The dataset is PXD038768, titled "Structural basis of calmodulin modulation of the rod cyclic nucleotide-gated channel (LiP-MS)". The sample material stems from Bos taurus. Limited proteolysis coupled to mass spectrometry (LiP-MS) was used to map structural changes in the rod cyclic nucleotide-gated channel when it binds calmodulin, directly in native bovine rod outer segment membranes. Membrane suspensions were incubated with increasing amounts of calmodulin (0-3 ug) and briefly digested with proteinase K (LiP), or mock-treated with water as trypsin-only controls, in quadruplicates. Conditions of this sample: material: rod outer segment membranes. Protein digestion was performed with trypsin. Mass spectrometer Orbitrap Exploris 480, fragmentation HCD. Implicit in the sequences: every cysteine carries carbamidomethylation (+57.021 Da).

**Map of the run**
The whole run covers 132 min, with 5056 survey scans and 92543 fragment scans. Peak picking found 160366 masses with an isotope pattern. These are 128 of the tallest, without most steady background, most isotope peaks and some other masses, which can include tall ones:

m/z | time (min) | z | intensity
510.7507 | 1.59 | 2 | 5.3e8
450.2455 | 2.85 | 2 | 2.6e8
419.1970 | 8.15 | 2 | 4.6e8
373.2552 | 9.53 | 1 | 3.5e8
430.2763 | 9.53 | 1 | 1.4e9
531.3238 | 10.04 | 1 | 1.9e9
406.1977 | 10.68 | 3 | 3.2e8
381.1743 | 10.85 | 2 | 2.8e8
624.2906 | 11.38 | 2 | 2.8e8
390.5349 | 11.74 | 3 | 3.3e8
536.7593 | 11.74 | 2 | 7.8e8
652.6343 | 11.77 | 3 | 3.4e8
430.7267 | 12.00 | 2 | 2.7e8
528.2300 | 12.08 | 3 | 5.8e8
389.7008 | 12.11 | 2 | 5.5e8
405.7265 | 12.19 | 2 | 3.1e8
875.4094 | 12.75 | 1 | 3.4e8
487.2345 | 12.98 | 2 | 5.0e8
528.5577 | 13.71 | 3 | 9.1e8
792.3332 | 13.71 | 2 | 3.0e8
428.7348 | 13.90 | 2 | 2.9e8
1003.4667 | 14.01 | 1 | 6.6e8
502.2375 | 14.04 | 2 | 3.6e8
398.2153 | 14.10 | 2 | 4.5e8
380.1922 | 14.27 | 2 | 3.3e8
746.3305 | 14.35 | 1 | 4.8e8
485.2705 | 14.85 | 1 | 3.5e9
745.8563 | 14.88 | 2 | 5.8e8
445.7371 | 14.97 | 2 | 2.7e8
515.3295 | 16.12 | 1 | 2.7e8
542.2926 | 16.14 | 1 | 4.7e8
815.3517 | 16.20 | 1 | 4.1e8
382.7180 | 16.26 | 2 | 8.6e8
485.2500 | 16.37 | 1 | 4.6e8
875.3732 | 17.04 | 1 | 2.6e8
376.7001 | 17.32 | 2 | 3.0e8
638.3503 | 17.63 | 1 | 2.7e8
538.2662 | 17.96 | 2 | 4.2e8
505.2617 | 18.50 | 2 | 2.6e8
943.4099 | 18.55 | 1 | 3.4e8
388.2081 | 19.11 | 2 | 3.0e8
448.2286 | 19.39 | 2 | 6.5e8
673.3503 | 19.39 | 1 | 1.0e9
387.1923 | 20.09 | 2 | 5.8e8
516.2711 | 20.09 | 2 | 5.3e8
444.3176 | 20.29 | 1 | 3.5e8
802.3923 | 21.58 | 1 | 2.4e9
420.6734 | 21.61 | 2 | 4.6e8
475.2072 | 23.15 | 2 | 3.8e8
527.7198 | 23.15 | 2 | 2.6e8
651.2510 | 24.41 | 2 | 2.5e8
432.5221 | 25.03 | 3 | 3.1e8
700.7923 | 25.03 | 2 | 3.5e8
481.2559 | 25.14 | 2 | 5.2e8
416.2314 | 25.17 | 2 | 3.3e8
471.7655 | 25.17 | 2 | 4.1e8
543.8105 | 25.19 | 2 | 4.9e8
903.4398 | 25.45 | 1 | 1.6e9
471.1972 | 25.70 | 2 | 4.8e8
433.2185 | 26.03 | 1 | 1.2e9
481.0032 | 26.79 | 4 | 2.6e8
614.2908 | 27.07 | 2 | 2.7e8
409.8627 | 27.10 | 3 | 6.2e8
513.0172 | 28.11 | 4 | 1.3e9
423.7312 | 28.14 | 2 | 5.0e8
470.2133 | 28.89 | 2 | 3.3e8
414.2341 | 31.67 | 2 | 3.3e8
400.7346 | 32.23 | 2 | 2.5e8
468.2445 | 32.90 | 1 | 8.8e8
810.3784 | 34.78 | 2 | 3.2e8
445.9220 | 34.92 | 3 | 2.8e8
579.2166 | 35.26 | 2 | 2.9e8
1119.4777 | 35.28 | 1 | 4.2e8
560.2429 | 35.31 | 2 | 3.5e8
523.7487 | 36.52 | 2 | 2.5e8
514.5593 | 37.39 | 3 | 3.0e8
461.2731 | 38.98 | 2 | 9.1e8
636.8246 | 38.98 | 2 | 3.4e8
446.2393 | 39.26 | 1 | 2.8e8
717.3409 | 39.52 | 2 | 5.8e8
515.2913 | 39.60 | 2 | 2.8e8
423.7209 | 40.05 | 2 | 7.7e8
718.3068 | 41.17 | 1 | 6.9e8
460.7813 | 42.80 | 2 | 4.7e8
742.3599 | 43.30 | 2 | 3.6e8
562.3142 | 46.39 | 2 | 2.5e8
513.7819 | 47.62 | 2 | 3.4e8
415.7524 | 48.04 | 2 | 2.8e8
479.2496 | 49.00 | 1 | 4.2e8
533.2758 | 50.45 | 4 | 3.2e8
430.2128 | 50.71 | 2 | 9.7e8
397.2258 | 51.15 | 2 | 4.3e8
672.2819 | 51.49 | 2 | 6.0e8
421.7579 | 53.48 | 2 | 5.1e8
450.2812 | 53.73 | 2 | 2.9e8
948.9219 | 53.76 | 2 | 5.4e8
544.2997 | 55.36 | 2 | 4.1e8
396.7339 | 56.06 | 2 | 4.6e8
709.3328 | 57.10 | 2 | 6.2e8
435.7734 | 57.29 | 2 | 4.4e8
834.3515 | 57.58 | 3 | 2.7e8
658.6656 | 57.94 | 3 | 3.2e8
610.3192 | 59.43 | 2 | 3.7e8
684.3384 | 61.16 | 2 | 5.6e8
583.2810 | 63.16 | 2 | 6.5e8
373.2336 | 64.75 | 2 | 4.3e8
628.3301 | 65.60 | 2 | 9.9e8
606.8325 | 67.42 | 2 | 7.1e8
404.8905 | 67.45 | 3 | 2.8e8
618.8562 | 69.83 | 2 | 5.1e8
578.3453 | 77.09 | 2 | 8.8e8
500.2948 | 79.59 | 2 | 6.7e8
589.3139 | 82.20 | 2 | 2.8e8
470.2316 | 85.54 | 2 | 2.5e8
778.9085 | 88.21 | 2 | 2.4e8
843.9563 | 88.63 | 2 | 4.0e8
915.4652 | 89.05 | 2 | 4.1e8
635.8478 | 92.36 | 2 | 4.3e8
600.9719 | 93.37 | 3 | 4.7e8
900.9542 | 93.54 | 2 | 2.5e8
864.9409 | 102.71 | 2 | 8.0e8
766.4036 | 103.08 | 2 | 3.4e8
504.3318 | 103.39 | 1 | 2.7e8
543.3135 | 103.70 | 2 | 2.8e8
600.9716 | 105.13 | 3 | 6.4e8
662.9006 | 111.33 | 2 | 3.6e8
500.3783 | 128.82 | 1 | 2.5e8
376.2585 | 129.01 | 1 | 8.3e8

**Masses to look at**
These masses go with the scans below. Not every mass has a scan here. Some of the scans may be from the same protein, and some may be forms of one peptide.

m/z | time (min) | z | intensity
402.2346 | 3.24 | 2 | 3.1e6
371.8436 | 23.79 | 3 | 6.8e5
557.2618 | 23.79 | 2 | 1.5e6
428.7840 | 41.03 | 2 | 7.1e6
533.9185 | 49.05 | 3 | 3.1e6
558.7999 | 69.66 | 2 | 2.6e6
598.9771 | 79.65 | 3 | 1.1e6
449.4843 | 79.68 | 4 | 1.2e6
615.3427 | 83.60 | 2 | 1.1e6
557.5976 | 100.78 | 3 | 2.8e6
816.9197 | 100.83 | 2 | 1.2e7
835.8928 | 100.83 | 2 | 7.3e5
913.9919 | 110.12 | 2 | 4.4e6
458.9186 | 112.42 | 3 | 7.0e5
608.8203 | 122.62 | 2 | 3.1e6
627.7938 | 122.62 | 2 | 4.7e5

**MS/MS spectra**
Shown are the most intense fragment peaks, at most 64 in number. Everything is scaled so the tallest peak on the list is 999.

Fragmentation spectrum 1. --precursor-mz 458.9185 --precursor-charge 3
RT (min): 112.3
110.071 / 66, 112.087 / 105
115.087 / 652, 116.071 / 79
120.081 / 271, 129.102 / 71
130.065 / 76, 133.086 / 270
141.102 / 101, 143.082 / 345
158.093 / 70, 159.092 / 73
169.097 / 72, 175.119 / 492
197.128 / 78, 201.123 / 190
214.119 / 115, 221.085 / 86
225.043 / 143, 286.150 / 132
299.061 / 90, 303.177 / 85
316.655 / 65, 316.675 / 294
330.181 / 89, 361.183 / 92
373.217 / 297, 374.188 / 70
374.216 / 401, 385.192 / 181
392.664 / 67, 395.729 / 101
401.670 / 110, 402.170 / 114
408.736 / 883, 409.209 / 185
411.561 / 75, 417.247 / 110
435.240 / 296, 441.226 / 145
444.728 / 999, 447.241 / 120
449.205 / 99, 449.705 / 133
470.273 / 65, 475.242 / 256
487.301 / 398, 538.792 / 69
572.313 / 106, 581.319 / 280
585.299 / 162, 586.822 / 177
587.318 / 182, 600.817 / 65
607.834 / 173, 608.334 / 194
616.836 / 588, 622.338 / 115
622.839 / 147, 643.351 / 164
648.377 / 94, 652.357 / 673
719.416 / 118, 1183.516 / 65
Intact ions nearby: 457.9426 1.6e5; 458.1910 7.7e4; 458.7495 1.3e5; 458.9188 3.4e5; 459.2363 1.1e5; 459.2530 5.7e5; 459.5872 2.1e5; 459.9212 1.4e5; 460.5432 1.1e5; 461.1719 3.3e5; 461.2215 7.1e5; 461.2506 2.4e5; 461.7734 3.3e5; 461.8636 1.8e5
Top hit: AAAVLPVLDLAQR and a calcium ion in place of two protons (+37.947 Da), position not fixed by the fragments
How sure: 90%
Ion assignments: immonium R-NH3 = 112.09; a2 = 115.09; b2 = 143.08; y1-NH3 = 158.09; y1 = 175.12; internal PV = 197.13; b3 = 214.12; y2-NH3 = 286.15; y2 = 303.18; y3 = 374.22; y11(3+) = 411.56; y12(3+) = 435.24; y4-NH3 = 470.27; y8(2+) = 475.24; y4 = 487.30; y10-H2O(2+) = 572.31; y10(2+) = 581.32; y11-H2O(2+) = 607.83; y11-H2O(2+) 13C = 608.33; y11(2+) = 616.84; y12-H2O(2+) = 643.35; y12(2+) = 652.36

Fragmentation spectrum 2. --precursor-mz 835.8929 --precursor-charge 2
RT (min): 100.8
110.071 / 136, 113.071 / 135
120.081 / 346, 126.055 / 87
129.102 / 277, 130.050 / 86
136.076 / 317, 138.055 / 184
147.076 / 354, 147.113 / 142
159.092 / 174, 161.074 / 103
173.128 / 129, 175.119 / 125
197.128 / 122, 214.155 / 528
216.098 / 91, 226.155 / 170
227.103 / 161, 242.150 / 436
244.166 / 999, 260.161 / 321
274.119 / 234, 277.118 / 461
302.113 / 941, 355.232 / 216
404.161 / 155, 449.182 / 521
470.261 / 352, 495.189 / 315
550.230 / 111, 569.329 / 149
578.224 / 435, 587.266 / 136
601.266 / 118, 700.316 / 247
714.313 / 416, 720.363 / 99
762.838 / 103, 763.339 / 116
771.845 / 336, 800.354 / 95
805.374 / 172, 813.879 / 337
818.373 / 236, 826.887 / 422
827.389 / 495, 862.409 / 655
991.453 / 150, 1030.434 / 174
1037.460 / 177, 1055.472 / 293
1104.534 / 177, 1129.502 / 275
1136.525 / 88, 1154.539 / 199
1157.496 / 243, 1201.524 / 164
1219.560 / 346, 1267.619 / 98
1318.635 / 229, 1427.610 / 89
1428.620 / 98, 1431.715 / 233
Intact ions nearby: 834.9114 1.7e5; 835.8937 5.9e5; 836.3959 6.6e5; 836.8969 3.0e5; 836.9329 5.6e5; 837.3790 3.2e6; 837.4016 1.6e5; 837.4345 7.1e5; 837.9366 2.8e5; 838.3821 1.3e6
Top hit: GMNTLVGYDLVPEPK plus a calcium ion in place of two protons (+37.947 Da), site not determined
How sure: 90%
Ion assignments: y1-H2O = 129.10; immonium Y = 136.08; y1 = 147.11; a2 = 161.07; y2-H2O = 226.16; y2 = 244.17; b4 = 404.16; y4 = 470.26; y5 = 569.33; p-H2O(2+) = 826.89; p-H2O(2+) 13C = 827.39; y9-H2O = 1037.46; y9 = 1055.47; y10-H2O = 1136.53; y10 = 1154.54; b11 = 1201.52; y11 = 1267.62; b13 = 1427.61; b13 13C = 1428.62

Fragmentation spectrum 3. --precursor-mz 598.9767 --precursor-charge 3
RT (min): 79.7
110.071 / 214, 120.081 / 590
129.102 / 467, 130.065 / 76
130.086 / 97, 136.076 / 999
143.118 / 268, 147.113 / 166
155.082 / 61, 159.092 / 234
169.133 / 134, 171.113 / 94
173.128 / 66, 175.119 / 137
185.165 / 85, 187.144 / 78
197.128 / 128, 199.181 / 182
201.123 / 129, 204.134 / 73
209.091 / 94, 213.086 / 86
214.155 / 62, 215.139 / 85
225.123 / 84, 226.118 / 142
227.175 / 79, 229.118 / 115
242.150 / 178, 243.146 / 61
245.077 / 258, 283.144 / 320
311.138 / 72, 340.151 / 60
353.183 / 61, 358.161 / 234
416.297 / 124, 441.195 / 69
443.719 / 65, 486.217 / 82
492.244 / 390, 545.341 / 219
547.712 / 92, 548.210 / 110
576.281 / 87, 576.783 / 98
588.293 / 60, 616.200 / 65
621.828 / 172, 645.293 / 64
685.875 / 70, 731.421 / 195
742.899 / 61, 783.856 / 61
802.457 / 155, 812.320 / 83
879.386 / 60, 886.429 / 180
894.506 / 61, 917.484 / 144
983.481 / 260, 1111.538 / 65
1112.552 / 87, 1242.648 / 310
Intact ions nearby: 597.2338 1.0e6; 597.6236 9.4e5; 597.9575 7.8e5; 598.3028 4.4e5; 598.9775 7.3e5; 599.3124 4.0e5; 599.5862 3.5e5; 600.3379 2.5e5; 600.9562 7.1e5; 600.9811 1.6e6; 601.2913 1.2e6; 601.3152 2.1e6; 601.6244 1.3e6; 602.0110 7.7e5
Top hit: YFNKPDIDAWELRK
How sure: 99%
Ion assignments: immonium F = 120.08; y1-H2O = 129.10; y1-NH3 = 130.09; immonium Y = 136.08; y1 = 147.11; immonium W = 159.09; internal DI-CO = 201.12; internal PD = 213.09; internal DI = 229.12; internal NK = 243.15; a2 = 283.14; b2 = 311.14; y3 = 416.30; internal PDID = 441.20; y4 = 545.34; y10(2+) = 621.83; y11(2+) = 685.88; y5 = 731.42; y12(2+) = 742.90; y6 = 802.46; y7 = 917.48; y10 = 1242.65

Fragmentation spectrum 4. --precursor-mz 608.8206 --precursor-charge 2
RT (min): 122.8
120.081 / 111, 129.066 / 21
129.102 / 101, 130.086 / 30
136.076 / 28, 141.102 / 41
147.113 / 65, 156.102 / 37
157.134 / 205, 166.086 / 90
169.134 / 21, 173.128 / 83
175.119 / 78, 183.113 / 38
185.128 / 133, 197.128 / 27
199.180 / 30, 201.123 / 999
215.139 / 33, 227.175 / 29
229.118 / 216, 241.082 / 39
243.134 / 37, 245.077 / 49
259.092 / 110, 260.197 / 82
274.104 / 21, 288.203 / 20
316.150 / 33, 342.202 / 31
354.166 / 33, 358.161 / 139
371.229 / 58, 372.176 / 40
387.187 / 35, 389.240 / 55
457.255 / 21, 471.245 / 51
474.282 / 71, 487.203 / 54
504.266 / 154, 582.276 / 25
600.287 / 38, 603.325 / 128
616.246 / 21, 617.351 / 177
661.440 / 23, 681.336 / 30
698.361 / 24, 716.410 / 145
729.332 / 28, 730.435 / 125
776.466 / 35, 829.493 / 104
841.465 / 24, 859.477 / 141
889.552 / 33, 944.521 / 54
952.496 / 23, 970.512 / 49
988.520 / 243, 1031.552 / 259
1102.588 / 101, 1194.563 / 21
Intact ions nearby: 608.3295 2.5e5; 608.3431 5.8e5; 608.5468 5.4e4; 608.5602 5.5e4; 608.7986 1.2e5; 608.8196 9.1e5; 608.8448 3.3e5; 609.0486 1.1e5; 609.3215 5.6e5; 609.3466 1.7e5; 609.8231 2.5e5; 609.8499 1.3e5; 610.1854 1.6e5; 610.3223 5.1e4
Top hit: DIEEIIDELK
How sure: 99%
Ion assignments: y1-H2O = 129.10; y1-NH3 = 130.09; y1 = 147.11; internal II-CO = 199.18; a2 = 201.12; internal IE-CO = 215.14; internal II = 227.18; b2 = 229.12; internal EE-H2O = 241.08; internal IE = 243.13; internal DE = 245.08; internal EE = 259.09; y2 = 260.20; internal IID = 342.20; internal IEE-H2O = 354.17; b3 = 358.16; y3-H2O = 371.23; internal IEE = 372.18; y3 = 389.24; internal EIID = 471.25; b4 = 487.20; y4 = 504.27; b5-H2O = 582.28; b5 = 600.29; y5 = 617.35; y6 = 730.44; y7-H2O = 841.47; y7 = 859.48; y8-H2O = 970.51; y8 = 988.52
Another precursor seems to contribute: LASDLLEWIR (2+, m/z 608.34): y1 = 175.12; b2 = 185.13; y2 = 288.20; b4 = 387.19; y3 = 474.28; y4 = 603.33; y5 = 716.41; y6 = 829.49; y7 = 944.52; y8 = 1031.55; y9 = 1102.59

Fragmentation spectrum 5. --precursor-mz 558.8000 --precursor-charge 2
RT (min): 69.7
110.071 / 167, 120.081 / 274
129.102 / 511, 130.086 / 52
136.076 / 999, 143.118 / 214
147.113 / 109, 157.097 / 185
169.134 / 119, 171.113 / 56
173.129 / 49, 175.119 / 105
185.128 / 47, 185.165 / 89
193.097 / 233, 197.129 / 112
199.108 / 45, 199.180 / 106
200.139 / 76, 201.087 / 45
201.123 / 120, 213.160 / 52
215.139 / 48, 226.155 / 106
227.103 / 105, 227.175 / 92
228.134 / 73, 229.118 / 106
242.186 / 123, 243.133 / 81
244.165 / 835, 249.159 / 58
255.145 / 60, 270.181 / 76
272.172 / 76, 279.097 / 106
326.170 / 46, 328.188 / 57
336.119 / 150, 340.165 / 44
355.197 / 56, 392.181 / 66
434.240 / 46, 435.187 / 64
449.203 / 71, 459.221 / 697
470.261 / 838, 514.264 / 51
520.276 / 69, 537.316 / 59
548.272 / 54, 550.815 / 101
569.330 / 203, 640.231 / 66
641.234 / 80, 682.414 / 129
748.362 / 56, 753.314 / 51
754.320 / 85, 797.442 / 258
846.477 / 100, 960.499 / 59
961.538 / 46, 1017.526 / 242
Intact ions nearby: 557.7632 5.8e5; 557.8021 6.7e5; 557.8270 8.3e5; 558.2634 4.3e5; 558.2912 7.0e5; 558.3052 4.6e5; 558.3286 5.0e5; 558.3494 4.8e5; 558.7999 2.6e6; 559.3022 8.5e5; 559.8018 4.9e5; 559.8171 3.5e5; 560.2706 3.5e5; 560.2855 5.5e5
Compared with scan 2, the neutral mass is about 554.19 Da lighter. Shared peaks include that scan's y1, y2, y4 and y5.
Top hit: VGYDLVPEPK
How sure: 99%
Ion assignments: a2 = 129.10; y1-NH3 = 130.09; immonium Y = 136.08; y1 = 147.11; b2 = 157.10; internal VP-CO = 169.13; internal LV-CO = 185.17; internal VP = 197.13; internal PE-CO = 199.11; internal DL-CO = 201.12; internal LV = 213.16; y2-H2O = 226.16; internal PE = 227.10; internal DL = 229.12; y2 = 244.17; internal YD = 279.10; internal VPE = 326.17; internal DLV = 328.19; internal GYD = 336.12; y3-H2O = 355.20; internal YDL = 392.18; b4 = 435.19; internal GYDL = 449.20; y4 = 470.26; a5 = 520.28; b5 = 548.27; y5 = 569.33; y6 = 682.41; y7 = 797.44; y8 = 960.50; y9 = 1017.53

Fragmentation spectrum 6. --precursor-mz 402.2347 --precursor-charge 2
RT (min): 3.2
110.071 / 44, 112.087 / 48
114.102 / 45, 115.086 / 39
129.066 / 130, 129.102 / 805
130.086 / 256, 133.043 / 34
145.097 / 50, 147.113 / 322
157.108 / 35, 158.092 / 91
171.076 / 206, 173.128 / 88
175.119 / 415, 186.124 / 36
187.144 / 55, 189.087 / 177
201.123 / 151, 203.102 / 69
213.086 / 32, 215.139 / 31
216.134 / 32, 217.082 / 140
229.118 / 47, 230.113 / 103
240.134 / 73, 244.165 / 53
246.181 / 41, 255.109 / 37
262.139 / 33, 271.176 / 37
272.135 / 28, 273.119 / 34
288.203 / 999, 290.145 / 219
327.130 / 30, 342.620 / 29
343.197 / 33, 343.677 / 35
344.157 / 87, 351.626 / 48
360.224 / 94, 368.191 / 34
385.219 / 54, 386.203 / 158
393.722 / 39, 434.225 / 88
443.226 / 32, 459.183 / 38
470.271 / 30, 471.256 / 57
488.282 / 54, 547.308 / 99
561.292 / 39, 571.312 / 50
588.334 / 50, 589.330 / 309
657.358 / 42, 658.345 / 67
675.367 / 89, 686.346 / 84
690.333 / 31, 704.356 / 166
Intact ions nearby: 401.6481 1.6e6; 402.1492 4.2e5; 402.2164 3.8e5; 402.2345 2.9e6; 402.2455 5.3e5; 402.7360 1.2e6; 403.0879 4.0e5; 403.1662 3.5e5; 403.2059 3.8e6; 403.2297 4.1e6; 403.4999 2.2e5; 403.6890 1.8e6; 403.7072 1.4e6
Top hit: KQLSEAK
How sure: 80%
Ion assignments: y1-H2O = 129.10; y1-NH3 = 130.09; y1 = 147.11; y2-NH3 = 201.12; b2-NH3 = 240.13; p-NH3(2+) = 393.72; y4 = 434.23; y5 = 547.31; b6 = 657.36; y6-NH3 = 658.35; y6 = 675.37

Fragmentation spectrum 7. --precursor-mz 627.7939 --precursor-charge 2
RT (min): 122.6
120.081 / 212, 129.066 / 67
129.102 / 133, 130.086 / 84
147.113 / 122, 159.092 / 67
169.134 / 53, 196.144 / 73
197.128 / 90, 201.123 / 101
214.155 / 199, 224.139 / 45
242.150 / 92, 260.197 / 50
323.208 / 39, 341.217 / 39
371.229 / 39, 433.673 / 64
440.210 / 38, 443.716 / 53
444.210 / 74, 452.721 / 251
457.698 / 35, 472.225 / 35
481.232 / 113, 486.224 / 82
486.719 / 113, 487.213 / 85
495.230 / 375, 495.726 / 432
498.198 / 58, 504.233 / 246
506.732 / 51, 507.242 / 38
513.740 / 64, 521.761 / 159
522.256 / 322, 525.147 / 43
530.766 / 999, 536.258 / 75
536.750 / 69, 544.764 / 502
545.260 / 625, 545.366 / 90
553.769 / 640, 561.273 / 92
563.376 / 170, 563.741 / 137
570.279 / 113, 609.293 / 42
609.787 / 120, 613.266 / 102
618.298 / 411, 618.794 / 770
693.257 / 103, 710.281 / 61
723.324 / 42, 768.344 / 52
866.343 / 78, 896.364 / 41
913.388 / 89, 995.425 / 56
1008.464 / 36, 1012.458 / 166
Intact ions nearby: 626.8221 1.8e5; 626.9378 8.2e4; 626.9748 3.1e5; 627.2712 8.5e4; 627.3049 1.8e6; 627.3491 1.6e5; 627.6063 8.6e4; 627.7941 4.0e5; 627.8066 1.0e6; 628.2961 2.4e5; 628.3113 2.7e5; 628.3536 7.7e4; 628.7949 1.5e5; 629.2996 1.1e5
Compared with scan 4, the neutral mass is about 37.95 Da heavier. Shared peaks include scan 4's y1 and y2. Moved by the same mass: scan 4's b4 to 525.15.
Top hit: DIEEIIDELK with a calcium ion in place of two protons (+37.947 Da) (unlocalised)
How sure: 65%
Ion assignments: y1-H2O = 129.10; y1-NH3 = 130.09; y1 = 147.11; a2 = 201.12; y2 = 260.20; y3-H2O = 371.23; y7-H2O(2+) = 440.21; y8(2+) = 513.74; b4 = 525.15; y9-H2O(2+) = 561.27; y9(2+) = 570.28; p-H2O(2+) = 618.79; b7 = 866.34; y8-H2O = 1008.46

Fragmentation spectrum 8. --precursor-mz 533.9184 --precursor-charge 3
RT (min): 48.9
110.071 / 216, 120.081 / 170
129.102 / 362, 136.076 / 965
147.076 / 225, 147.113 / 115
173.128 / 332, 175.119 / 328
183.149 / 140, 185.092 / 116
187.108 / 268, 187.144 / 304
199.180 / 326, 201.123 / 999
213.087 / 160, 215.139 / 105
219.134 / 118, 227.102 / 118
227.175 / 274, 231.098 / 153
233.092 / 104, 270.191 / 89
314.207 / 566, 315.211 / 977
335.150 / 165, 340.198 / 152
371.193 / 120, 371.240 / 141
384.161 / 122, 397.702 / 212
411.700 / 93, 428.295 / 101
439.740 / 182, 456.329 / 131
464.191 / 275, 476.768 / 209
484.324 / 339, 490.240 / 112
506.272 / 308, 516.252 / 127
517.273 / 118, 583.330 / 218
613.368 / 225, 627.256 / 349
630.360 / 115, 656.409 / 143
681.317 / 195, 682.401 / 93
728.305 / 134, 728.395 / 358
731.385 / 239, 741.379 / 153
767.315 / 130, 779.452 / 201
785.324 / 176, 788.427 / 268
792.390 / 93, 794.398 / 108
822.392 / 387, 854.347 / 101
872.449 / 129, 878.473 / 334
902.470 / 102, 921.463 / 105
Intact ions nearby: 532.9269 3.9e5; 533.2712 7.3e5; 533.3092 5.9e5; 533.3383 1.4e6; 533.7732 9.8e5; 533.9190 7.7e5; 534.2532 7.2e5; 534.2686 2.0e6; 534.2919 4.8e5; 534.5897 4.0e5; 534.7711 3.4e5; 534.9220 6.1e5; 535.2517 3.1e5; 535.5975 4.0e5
Top hit: no reliable match

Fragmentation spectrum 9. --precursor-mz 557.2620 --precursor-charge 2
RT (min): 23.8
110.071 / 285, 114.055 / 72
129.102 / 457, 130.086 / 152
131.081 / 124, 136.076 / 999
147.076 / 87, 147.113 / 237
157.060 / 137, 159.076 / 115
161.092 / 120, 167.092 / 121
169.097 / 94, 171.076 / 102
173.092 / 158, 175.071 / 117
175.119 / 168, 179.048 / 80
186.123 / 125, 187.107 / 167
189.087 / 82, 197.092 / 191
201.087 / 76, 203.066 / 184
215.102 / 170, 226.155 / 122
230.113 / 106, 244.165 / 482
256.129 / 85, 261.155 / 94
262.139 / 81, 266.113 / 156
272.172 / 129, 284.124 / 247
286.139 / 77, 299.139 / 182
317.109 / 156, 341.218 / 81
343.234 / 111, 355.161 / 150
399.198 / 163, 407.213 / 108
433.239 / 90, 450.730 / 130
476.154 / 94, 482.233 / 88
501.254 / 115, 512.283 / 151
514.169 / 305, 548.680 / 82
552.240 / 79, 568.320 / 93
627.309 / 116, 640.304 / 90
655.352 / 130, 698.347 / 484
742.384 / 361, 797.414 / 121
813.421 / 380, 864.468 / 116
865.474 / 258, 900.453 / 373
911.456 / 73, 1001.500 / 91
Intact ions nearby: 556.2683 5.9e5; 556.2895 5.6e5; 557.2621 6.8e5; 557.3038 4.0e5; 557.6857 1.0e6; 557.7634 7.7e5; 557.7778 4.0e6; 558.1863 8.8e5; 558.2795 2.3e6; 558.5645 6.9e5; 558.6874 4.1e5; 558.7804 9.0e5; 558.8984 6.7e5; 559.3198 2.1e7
Top hit: SDNVADLHDK
How sure: 99%
Ion assignments: immonium H = 110.07; y1-H2O = 129.10; y1-NH3 = 130.09; y1 = 147.11; a2 = 175.07; b2 = 203.07; y2 = 262.14; internal VAD = 286.14; b3 = 317.11; y3 = 399.20; y4 = 512.28; y5 = 627.31; y6 = 698.35; y7 = 797.41; y8 = 911.46

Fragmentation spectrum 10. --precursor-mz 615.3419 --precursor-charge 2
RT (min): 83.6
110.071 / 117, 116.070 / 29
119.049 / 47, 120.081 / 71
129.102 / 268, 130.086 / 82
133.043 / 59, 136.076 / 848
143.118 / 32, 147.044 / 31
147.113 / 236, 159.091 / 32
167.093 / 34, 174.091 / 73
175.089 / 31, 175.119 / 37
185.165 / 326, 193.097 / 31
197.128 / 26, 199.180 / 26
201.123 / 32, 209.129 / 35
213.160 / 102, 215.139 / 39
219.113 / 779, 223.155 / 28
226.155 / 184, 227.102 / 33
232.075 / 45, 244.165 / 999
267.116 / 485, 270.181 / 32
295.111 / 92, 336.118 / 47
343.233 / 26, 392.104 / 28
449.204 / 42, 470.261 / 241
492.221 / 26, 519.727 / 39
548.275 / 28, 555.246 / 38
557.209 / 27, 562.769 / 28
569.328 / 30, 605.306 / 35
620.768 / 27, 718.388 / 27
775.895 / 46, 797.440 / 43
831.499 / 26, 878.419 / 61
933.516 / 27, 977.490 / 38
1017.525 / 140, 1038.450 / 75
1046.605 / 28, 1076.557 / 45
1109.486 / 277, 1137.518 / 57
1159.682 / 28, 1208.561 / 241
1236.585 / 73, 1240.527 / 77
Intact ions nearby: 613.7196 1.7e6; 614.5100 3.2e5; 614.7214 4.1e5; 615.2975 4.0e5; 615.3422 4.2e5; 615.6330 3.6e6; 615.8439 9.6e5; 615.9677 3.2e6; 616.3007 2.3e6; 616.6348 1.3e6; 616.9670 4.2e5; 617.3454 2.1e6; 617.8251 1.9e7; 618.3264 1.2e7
Compared with scan 5, this peptide measures about 113.08 Da heavier. The peaks in common include that scan's y1, y2, y4, y5, y7 and y9. Shifted by that mass: scan 5's b2 to 270.18 (b3 here), b4 to 548.28 (b5 here).
Top hit: LVGYDLVPEPK
How sure: 99%
Ion assignments: y1-H2O = 129.10; y1-NH3 = 130.09; immonium Y = 136.08; y1 = 147.11; a2 = 185.17; internal VP = 197.13; b2 = 213.16; y2-H2O = 226.16; internal PE = 227.10; y2 = 244.17; b3 = 270.18; internal GYD = 336.12; internal GYDL = 449.20; y4 = 470.26; b5 = 548.28; y5 = 569.33; y7 = 797.44; y9 = 1017.53

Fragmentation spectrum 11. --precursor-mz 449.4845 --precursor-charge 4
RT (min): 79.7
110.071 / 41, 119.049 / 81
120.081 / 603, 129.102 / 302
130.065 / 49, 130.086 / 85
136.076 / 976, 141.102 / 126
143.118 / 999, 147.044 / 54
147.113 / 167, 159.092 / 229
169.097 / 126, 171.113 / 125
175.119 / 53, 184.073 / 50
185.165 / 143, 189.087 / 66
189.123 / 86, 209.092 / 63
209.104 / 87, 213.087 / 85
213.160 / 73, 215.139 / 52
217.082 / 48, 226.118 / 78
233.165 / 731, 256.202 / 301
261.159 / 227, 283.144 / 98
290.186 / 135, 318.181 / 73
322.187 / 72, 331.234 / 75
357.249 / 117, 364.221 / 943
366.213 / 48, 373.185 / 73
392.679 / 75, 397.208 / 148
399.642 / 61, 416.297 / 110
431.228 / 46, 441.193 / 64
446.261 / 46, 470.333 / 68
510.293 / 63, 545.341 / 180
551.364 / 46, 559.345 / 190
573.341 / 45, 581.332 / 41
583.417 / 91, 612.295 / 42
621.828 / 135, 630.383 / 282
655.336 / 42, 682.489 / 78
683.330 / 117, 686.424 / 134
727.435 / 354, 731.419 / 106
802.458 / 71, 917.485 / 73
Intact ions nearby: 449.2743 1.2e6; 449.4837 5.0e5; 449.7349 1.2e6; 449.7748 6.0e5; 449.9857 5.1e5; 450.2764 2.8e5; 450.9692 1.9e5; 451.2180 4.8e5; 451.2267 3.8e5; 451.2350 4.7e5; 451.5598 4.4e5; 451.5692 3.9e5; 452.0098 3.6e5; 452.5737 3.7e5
Same neutral mass as scan 3, in a different charge state and at about the same time. The peaks in common include that scan's y1, y3, y4, y5, y6, y7 and y10(2+).
Top hit: YFNKPDIDAWELRK
How sure: 98%
Ion assignments: immonium F = 120.08; y1-H2O = 129.10; y1-NH3 = 130.09; immonium Y = 136.08; y1 = 147.11; immonium W = 159.09; a2 = 283.14; y5(2+) = 366.21; y3 = 416.30; y4 = 545.34; y10(2+) = 621.83; y5 = 731.42; y6 = 802.46; y7 = 917.49

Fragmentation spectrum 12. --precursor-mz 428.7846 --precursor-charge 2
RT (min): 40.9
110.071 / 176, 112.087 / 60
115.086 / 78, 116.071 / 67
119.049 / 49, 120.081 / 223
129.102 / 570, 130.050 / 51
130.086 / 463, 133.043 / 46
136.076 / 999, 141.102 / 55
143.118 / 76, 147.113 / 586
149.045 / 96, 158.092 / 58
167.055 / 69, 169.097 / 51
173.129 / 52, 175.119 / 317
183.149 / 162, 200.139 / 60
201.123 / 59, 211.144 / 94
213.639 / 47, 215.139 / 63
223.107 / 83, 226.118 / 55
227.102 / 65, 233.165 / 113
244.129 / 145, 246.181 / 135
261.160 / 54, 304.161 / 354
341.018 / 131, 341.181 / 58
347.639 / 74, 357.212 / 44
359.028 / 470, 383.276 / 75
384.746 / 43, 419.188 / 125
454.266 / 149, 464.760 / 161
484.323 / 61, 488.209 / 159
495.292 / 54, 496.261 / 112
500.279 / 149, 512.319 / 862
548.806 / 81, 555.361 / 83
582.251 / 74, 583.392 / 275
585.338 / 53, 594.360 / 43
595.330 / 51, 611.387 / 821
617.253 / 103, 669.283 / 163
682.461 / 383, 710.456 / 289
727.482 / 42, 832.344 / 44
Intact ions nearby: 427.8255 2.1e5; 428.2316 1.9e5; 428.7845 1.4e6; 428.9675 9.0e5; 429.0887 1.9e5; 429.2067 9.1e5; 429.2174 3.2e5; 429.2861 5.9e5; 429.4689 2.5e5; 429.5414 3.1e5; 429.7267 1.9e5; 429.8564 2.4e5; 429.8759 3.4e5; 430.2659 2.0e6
Top hit: RILEVVK
How sure: 90%
Ion assignments: immonium R-NH3 = 112.09; y1-H2O = 129.10; y1-NH3 = 130.09; y1 = 147.11; y2 = 246.18; b3 = 383.28; a4 = 484.32; b4-NH3 = 495.29; b4 = 512.32; a5 = 583.39; b5-NH3 = 594.36; b5 = 611.39; a6 = 682.46; b6 = 710.46

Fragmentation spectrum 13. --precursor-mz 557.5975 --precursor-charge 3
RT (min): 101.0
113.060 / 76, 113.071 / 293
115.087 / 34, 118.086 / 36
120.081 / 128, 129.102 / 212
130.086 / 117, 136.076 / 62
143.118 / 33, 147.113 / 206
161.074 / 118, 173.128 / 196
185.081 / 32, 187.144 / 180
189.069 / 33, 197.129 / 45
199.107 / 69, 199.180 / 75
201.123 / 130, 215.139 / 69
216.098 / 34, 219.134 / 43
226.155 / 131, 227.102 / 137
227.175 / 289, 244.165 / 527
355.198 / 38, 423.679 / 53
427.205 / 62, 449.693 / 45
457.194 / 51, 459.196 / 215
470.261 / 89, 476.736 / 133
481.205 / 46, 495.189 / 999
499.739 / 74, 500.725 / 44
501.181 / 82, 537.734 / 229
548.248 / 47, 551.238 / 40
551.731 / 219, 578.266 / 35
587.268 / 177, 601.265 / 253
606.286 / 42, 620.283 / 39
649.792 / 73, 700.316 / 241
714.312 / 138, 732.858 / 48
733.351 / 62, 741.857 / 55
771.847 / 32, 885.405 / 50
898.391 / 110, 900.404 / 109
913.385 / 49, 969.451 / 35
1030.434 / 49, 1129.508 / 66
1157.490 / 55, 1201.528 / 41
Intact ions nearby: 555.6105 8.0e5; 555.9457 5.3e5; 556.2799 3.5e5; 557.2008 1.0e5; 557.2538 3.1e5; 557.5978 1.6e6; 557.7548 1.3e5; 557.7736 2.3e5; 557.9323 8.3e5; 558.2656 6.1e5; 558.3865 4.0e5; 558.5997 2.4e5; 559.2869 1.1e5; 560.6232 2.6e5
Top hit: GMNTLVGYDLVPEPK, carrying a calcium ion in place of two protons (+37.947 Da) at an undetermined site
How sure: 40%
Ion assignments: y1-H2O = 129.10; y1-NH3 = 130.09; immonium Y = 136.08; y1 = 147.11; a2 = 161.07; b2 = 189.07; y2-H2O = 226.16; y2 = 244.17; y3-H2O = 355.20; y4 = 470.26; y13-H2O(2+) = 732.86; y13-NH3(2+) = 733.35; y13(2+) = 741.86; b11 = 1201.53

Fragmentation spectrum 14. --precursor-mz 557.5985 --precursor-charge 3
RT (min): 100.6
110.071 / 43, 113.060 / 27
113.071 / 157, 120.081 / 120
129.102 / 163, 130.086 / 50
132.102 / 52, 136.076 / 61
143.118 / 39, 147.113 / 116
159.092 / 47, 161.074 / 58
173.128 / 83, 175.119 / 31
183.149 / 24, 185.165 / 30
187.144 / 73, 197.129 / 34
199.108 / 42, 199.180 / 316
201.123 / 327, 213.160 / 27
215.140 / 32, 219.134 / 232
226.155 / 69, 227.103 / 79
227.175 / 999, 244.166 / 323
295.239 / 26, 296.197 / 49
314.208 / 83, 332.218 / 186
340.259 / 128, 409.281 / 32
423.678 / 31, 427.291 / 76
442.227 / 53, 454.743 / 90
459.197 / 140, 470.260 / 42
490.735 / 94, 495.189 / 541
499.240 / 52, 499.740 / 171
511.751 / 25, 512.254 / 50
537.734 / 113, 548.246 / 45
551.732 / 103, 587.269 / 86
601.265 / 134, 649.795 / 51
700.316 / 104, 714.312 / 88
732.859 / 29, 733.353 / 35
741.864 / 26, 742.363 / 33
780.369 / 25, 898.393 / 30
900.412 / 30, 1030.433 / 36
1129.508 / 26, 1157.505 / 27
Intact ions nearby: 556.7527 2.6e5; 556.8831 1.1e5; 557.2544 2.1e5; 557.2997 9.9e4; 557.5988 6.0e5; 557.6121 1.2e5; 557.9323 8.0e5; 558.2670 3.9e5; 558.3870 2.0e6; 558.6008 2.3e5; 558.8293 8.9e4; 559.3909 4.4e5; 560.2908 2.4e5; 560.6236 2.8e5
Top hit: GMNTLVGYDLVPEPK + a potassium ion in place of a proton (+37.956 Da) (site open)
How sure: 40%
Ion assignments: y1-H2O = 129.10; y1-NH3 = 130.09; immonium Y = 136.08; y1 = 147.11; a2 = 161.07; y2-H2O = 226.16; y2 = 244.17; y4 = 470.26; y13-H2O(2+) = 732.86; y13-NH3(2+) = 733.35; y13(2+) = 741.86; y13(2+) 13C = 742.36

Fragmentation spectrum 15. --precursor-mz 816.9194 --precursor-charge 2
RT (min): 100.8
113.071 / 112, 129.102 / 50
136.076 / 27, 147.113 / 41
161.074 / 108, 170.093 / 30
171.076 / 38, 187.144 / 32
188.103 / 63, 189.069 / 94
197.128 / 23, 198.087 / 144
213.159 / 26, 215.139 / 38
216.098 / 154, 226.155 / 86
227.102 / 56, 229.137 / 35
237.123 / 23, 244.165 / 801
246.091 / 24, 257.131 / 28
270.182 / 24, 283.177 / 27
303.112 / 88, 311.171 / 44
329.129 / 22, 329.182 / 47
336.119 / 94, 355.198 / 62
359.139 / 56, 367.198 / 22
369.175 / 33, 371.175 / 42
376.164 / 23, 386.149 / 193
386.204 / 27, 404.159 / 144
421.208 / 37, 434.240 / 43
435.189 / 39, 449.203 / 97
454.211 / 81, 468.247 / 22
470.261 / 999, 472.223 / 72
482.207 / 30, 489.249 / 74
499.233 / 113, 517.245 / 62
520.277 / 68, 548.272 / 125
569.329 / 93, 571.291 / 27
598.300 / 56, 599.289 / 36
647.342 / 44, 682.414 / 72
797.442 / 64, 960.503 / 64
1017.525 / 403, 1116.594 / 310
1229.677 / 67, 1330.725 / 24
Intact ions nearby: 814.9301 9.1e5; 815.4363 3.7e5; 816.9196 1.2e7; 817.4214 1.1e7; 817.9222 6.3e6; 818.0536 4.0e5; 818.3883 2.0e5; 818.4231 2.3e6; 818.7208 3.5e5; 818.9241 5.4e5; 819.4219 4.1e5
Against scan 2, this peptide measures about 37.95 Da lighter. The peaks in common include that scan's b4, y1, y2, y4 and y5. Moved by the same mass: that scan's y9 to 1017.53, y10 to 1116.59, y11 to 1229.68.
Top hit: GMNTLVGYDLVPEPK
How sure: 99%
Ion assignments: y1-H2O = 129.10; immonium Y = 136.08; y1 = 147.11; a2 = 161.07; internal TL-CO = 187.14; internal NT-CO = 188.10; b2 = 189.07; internal VP = 197.13; internal NT-H2O = 198.09; internal LV = 213.16; internal TL = 215.14; internal NT = 216.10; y2-H2O = 226.16; internal PE = 227.10; y2 = 244.17; internal MN = 246.09; internal LVG = 270.18; b3 = 303.11; internal NTL-H2O = 311.17; internal NTL = 329.18; internal GYD = 336.12; y3-H2O = 355.20; a4 = 376.16; b4-H2O = 386.15; b4 = 404.16; internal VGYD = 435.19; internal GYDL = 449.20; y4 = 470.26; a5 = 489.25; b5-H2O = 499.23; b5 = 517.25; y5 = 569.33; b6-H2O = 598.30; b6-NH3 = 599.29; y6 = 682.41; y7 = 797.44; y8 = 960.50; y9 = 1017.53; y10 = 1116.59; y11 = 1229.68; y12 = 1330.73

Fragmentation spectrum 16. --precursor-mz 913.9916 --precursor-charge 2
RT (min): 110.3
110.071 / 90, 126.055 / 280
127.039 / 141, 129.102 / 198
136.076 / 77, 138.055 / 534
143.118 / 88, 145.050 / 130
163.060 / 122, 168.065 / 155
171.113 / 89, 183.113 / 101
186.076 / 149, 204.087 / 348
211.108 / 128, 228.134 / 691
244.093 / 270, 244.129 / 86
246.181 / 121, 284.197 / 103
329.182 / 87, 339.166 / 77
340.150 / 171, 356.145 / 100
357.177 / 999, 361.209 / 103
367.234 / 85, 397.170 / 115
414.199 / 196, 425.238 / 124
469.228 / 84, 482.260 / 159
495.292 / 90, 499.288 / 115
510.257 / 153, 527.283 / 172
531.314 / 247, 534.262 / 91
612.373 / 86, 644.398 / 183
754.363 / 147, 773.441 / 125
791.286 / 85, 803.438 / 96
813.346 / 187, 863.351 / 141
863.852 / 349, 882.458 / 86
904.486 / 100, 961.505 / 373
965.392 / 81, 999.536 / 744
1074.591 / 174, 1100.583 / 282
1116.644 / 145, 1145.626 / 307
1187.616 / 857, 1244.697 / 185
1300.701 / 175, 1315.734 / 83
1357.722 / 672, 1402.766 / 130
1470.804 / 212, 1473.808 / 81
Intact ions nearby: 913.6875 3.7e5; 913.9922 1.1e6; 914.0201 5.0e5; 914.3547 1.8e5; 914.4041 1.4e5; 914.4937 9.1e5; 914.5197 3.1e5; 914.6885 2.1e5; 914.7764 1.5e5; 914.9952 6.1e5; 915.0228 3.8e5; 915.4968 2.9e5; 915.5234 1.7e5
Top hit: LNELGISTPEELGLDKV
How sure: 99%
Ion assignments: internal LG-CO = 143.12; internal LG = 171.11; b2-NH3 = 211.11; b2 = 228.13; internal NE = 244.09; internal DK = 244.13; y2 = 246.18; internal LGI = 284.20; a3 = 329.18; b3-H2O = 339.17; b3-NH3 = 340.15; internal PEE = 356.15; b3 = 357.18; y3 = 361.21; internal NELG = 414.20; internal PEEL = 469.23; a5 = 499.29; b5-NH3 = 510.26; b5 = 527.28; y5 = 531.31; y6 = 644.40; y7 = 773.44; y9 = 999.54; y10 = 1100.58; y11 = 1187.62; y12 = 1300.70; y13 = 1357.72; y14 = 1470.80

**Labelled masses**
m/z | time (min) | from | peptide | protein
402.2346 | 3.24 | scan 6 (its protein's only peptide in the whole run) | KQLSEAK (uncertain) | CFAP36, if the peptide is right (rests on one peptide)
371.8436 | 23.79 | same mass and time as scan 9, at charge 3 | SDNVADLHDK | PSMB5
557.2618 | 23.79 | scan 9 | SDNVADLHDK | PSMB5
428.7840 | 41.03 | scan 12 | RILEVVK | COX5A
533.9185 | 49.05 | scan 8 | unassigned | -
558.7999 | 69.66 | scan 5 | VGYDLVPEPK | COX5A
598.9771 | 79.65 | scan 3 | YFNKPDIDAWELRK | COX5A
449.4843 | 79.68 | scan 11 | YFNKPDIDAWELRK | COX5A
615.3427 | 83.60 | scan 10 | LVGYDLVPEPK | COX5A
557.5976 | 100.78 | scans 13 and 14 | GMNTLVGYDLVPEPK and a potassium ion in place of a proton (+37.956 Da), position not fixed by the fragments (only a guess) | COX5A, if the peptide is right
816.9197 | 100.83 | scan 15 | GMNTLVGYDLVPEPK | COX5A
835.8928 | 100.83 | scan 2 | GMNTLVGYDLVPEPK + a calcium ion in place of two protons (+37.947 Da) (site open) | COX5A
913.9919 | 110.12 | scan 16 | LNELGISTPEELGLDKV | COX5A
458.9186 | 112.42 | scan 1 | AAAVLPVLDLAQR plus a calcium ion in place of two protons (+37.947 Da), site not determined | NDUFV2
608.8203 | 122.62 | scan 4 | DIEEIIDELK | NDUFV2
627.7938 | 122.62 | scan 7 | DIEEIIDELK, carrying a calcium ion in place of two protons (+37.947 Da) at an undetermined site (uncertain) | NDUFV2, if the peptide is right

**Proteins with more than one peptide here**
- Scans 1 and 4: 2 peptides of NADH dehydrogenase [ubiquinone] flavoprotein 2, mitochondrial (NDUFV2, P04394). These scans cover residues 76-88 and 200-209 of its 249 residues. Scan 7 may belong here too.
- Scans 2, 3, 5, 10, 11, 12, 15 and 16: 6 peptides of Cytochrome c oxidase subunit 5A, mitochondrial (COX5A, P00426). These scans cover residues 61-89, 109-115 and 136-152 of its 152 residues. Scans 13 and 14 may belong here too.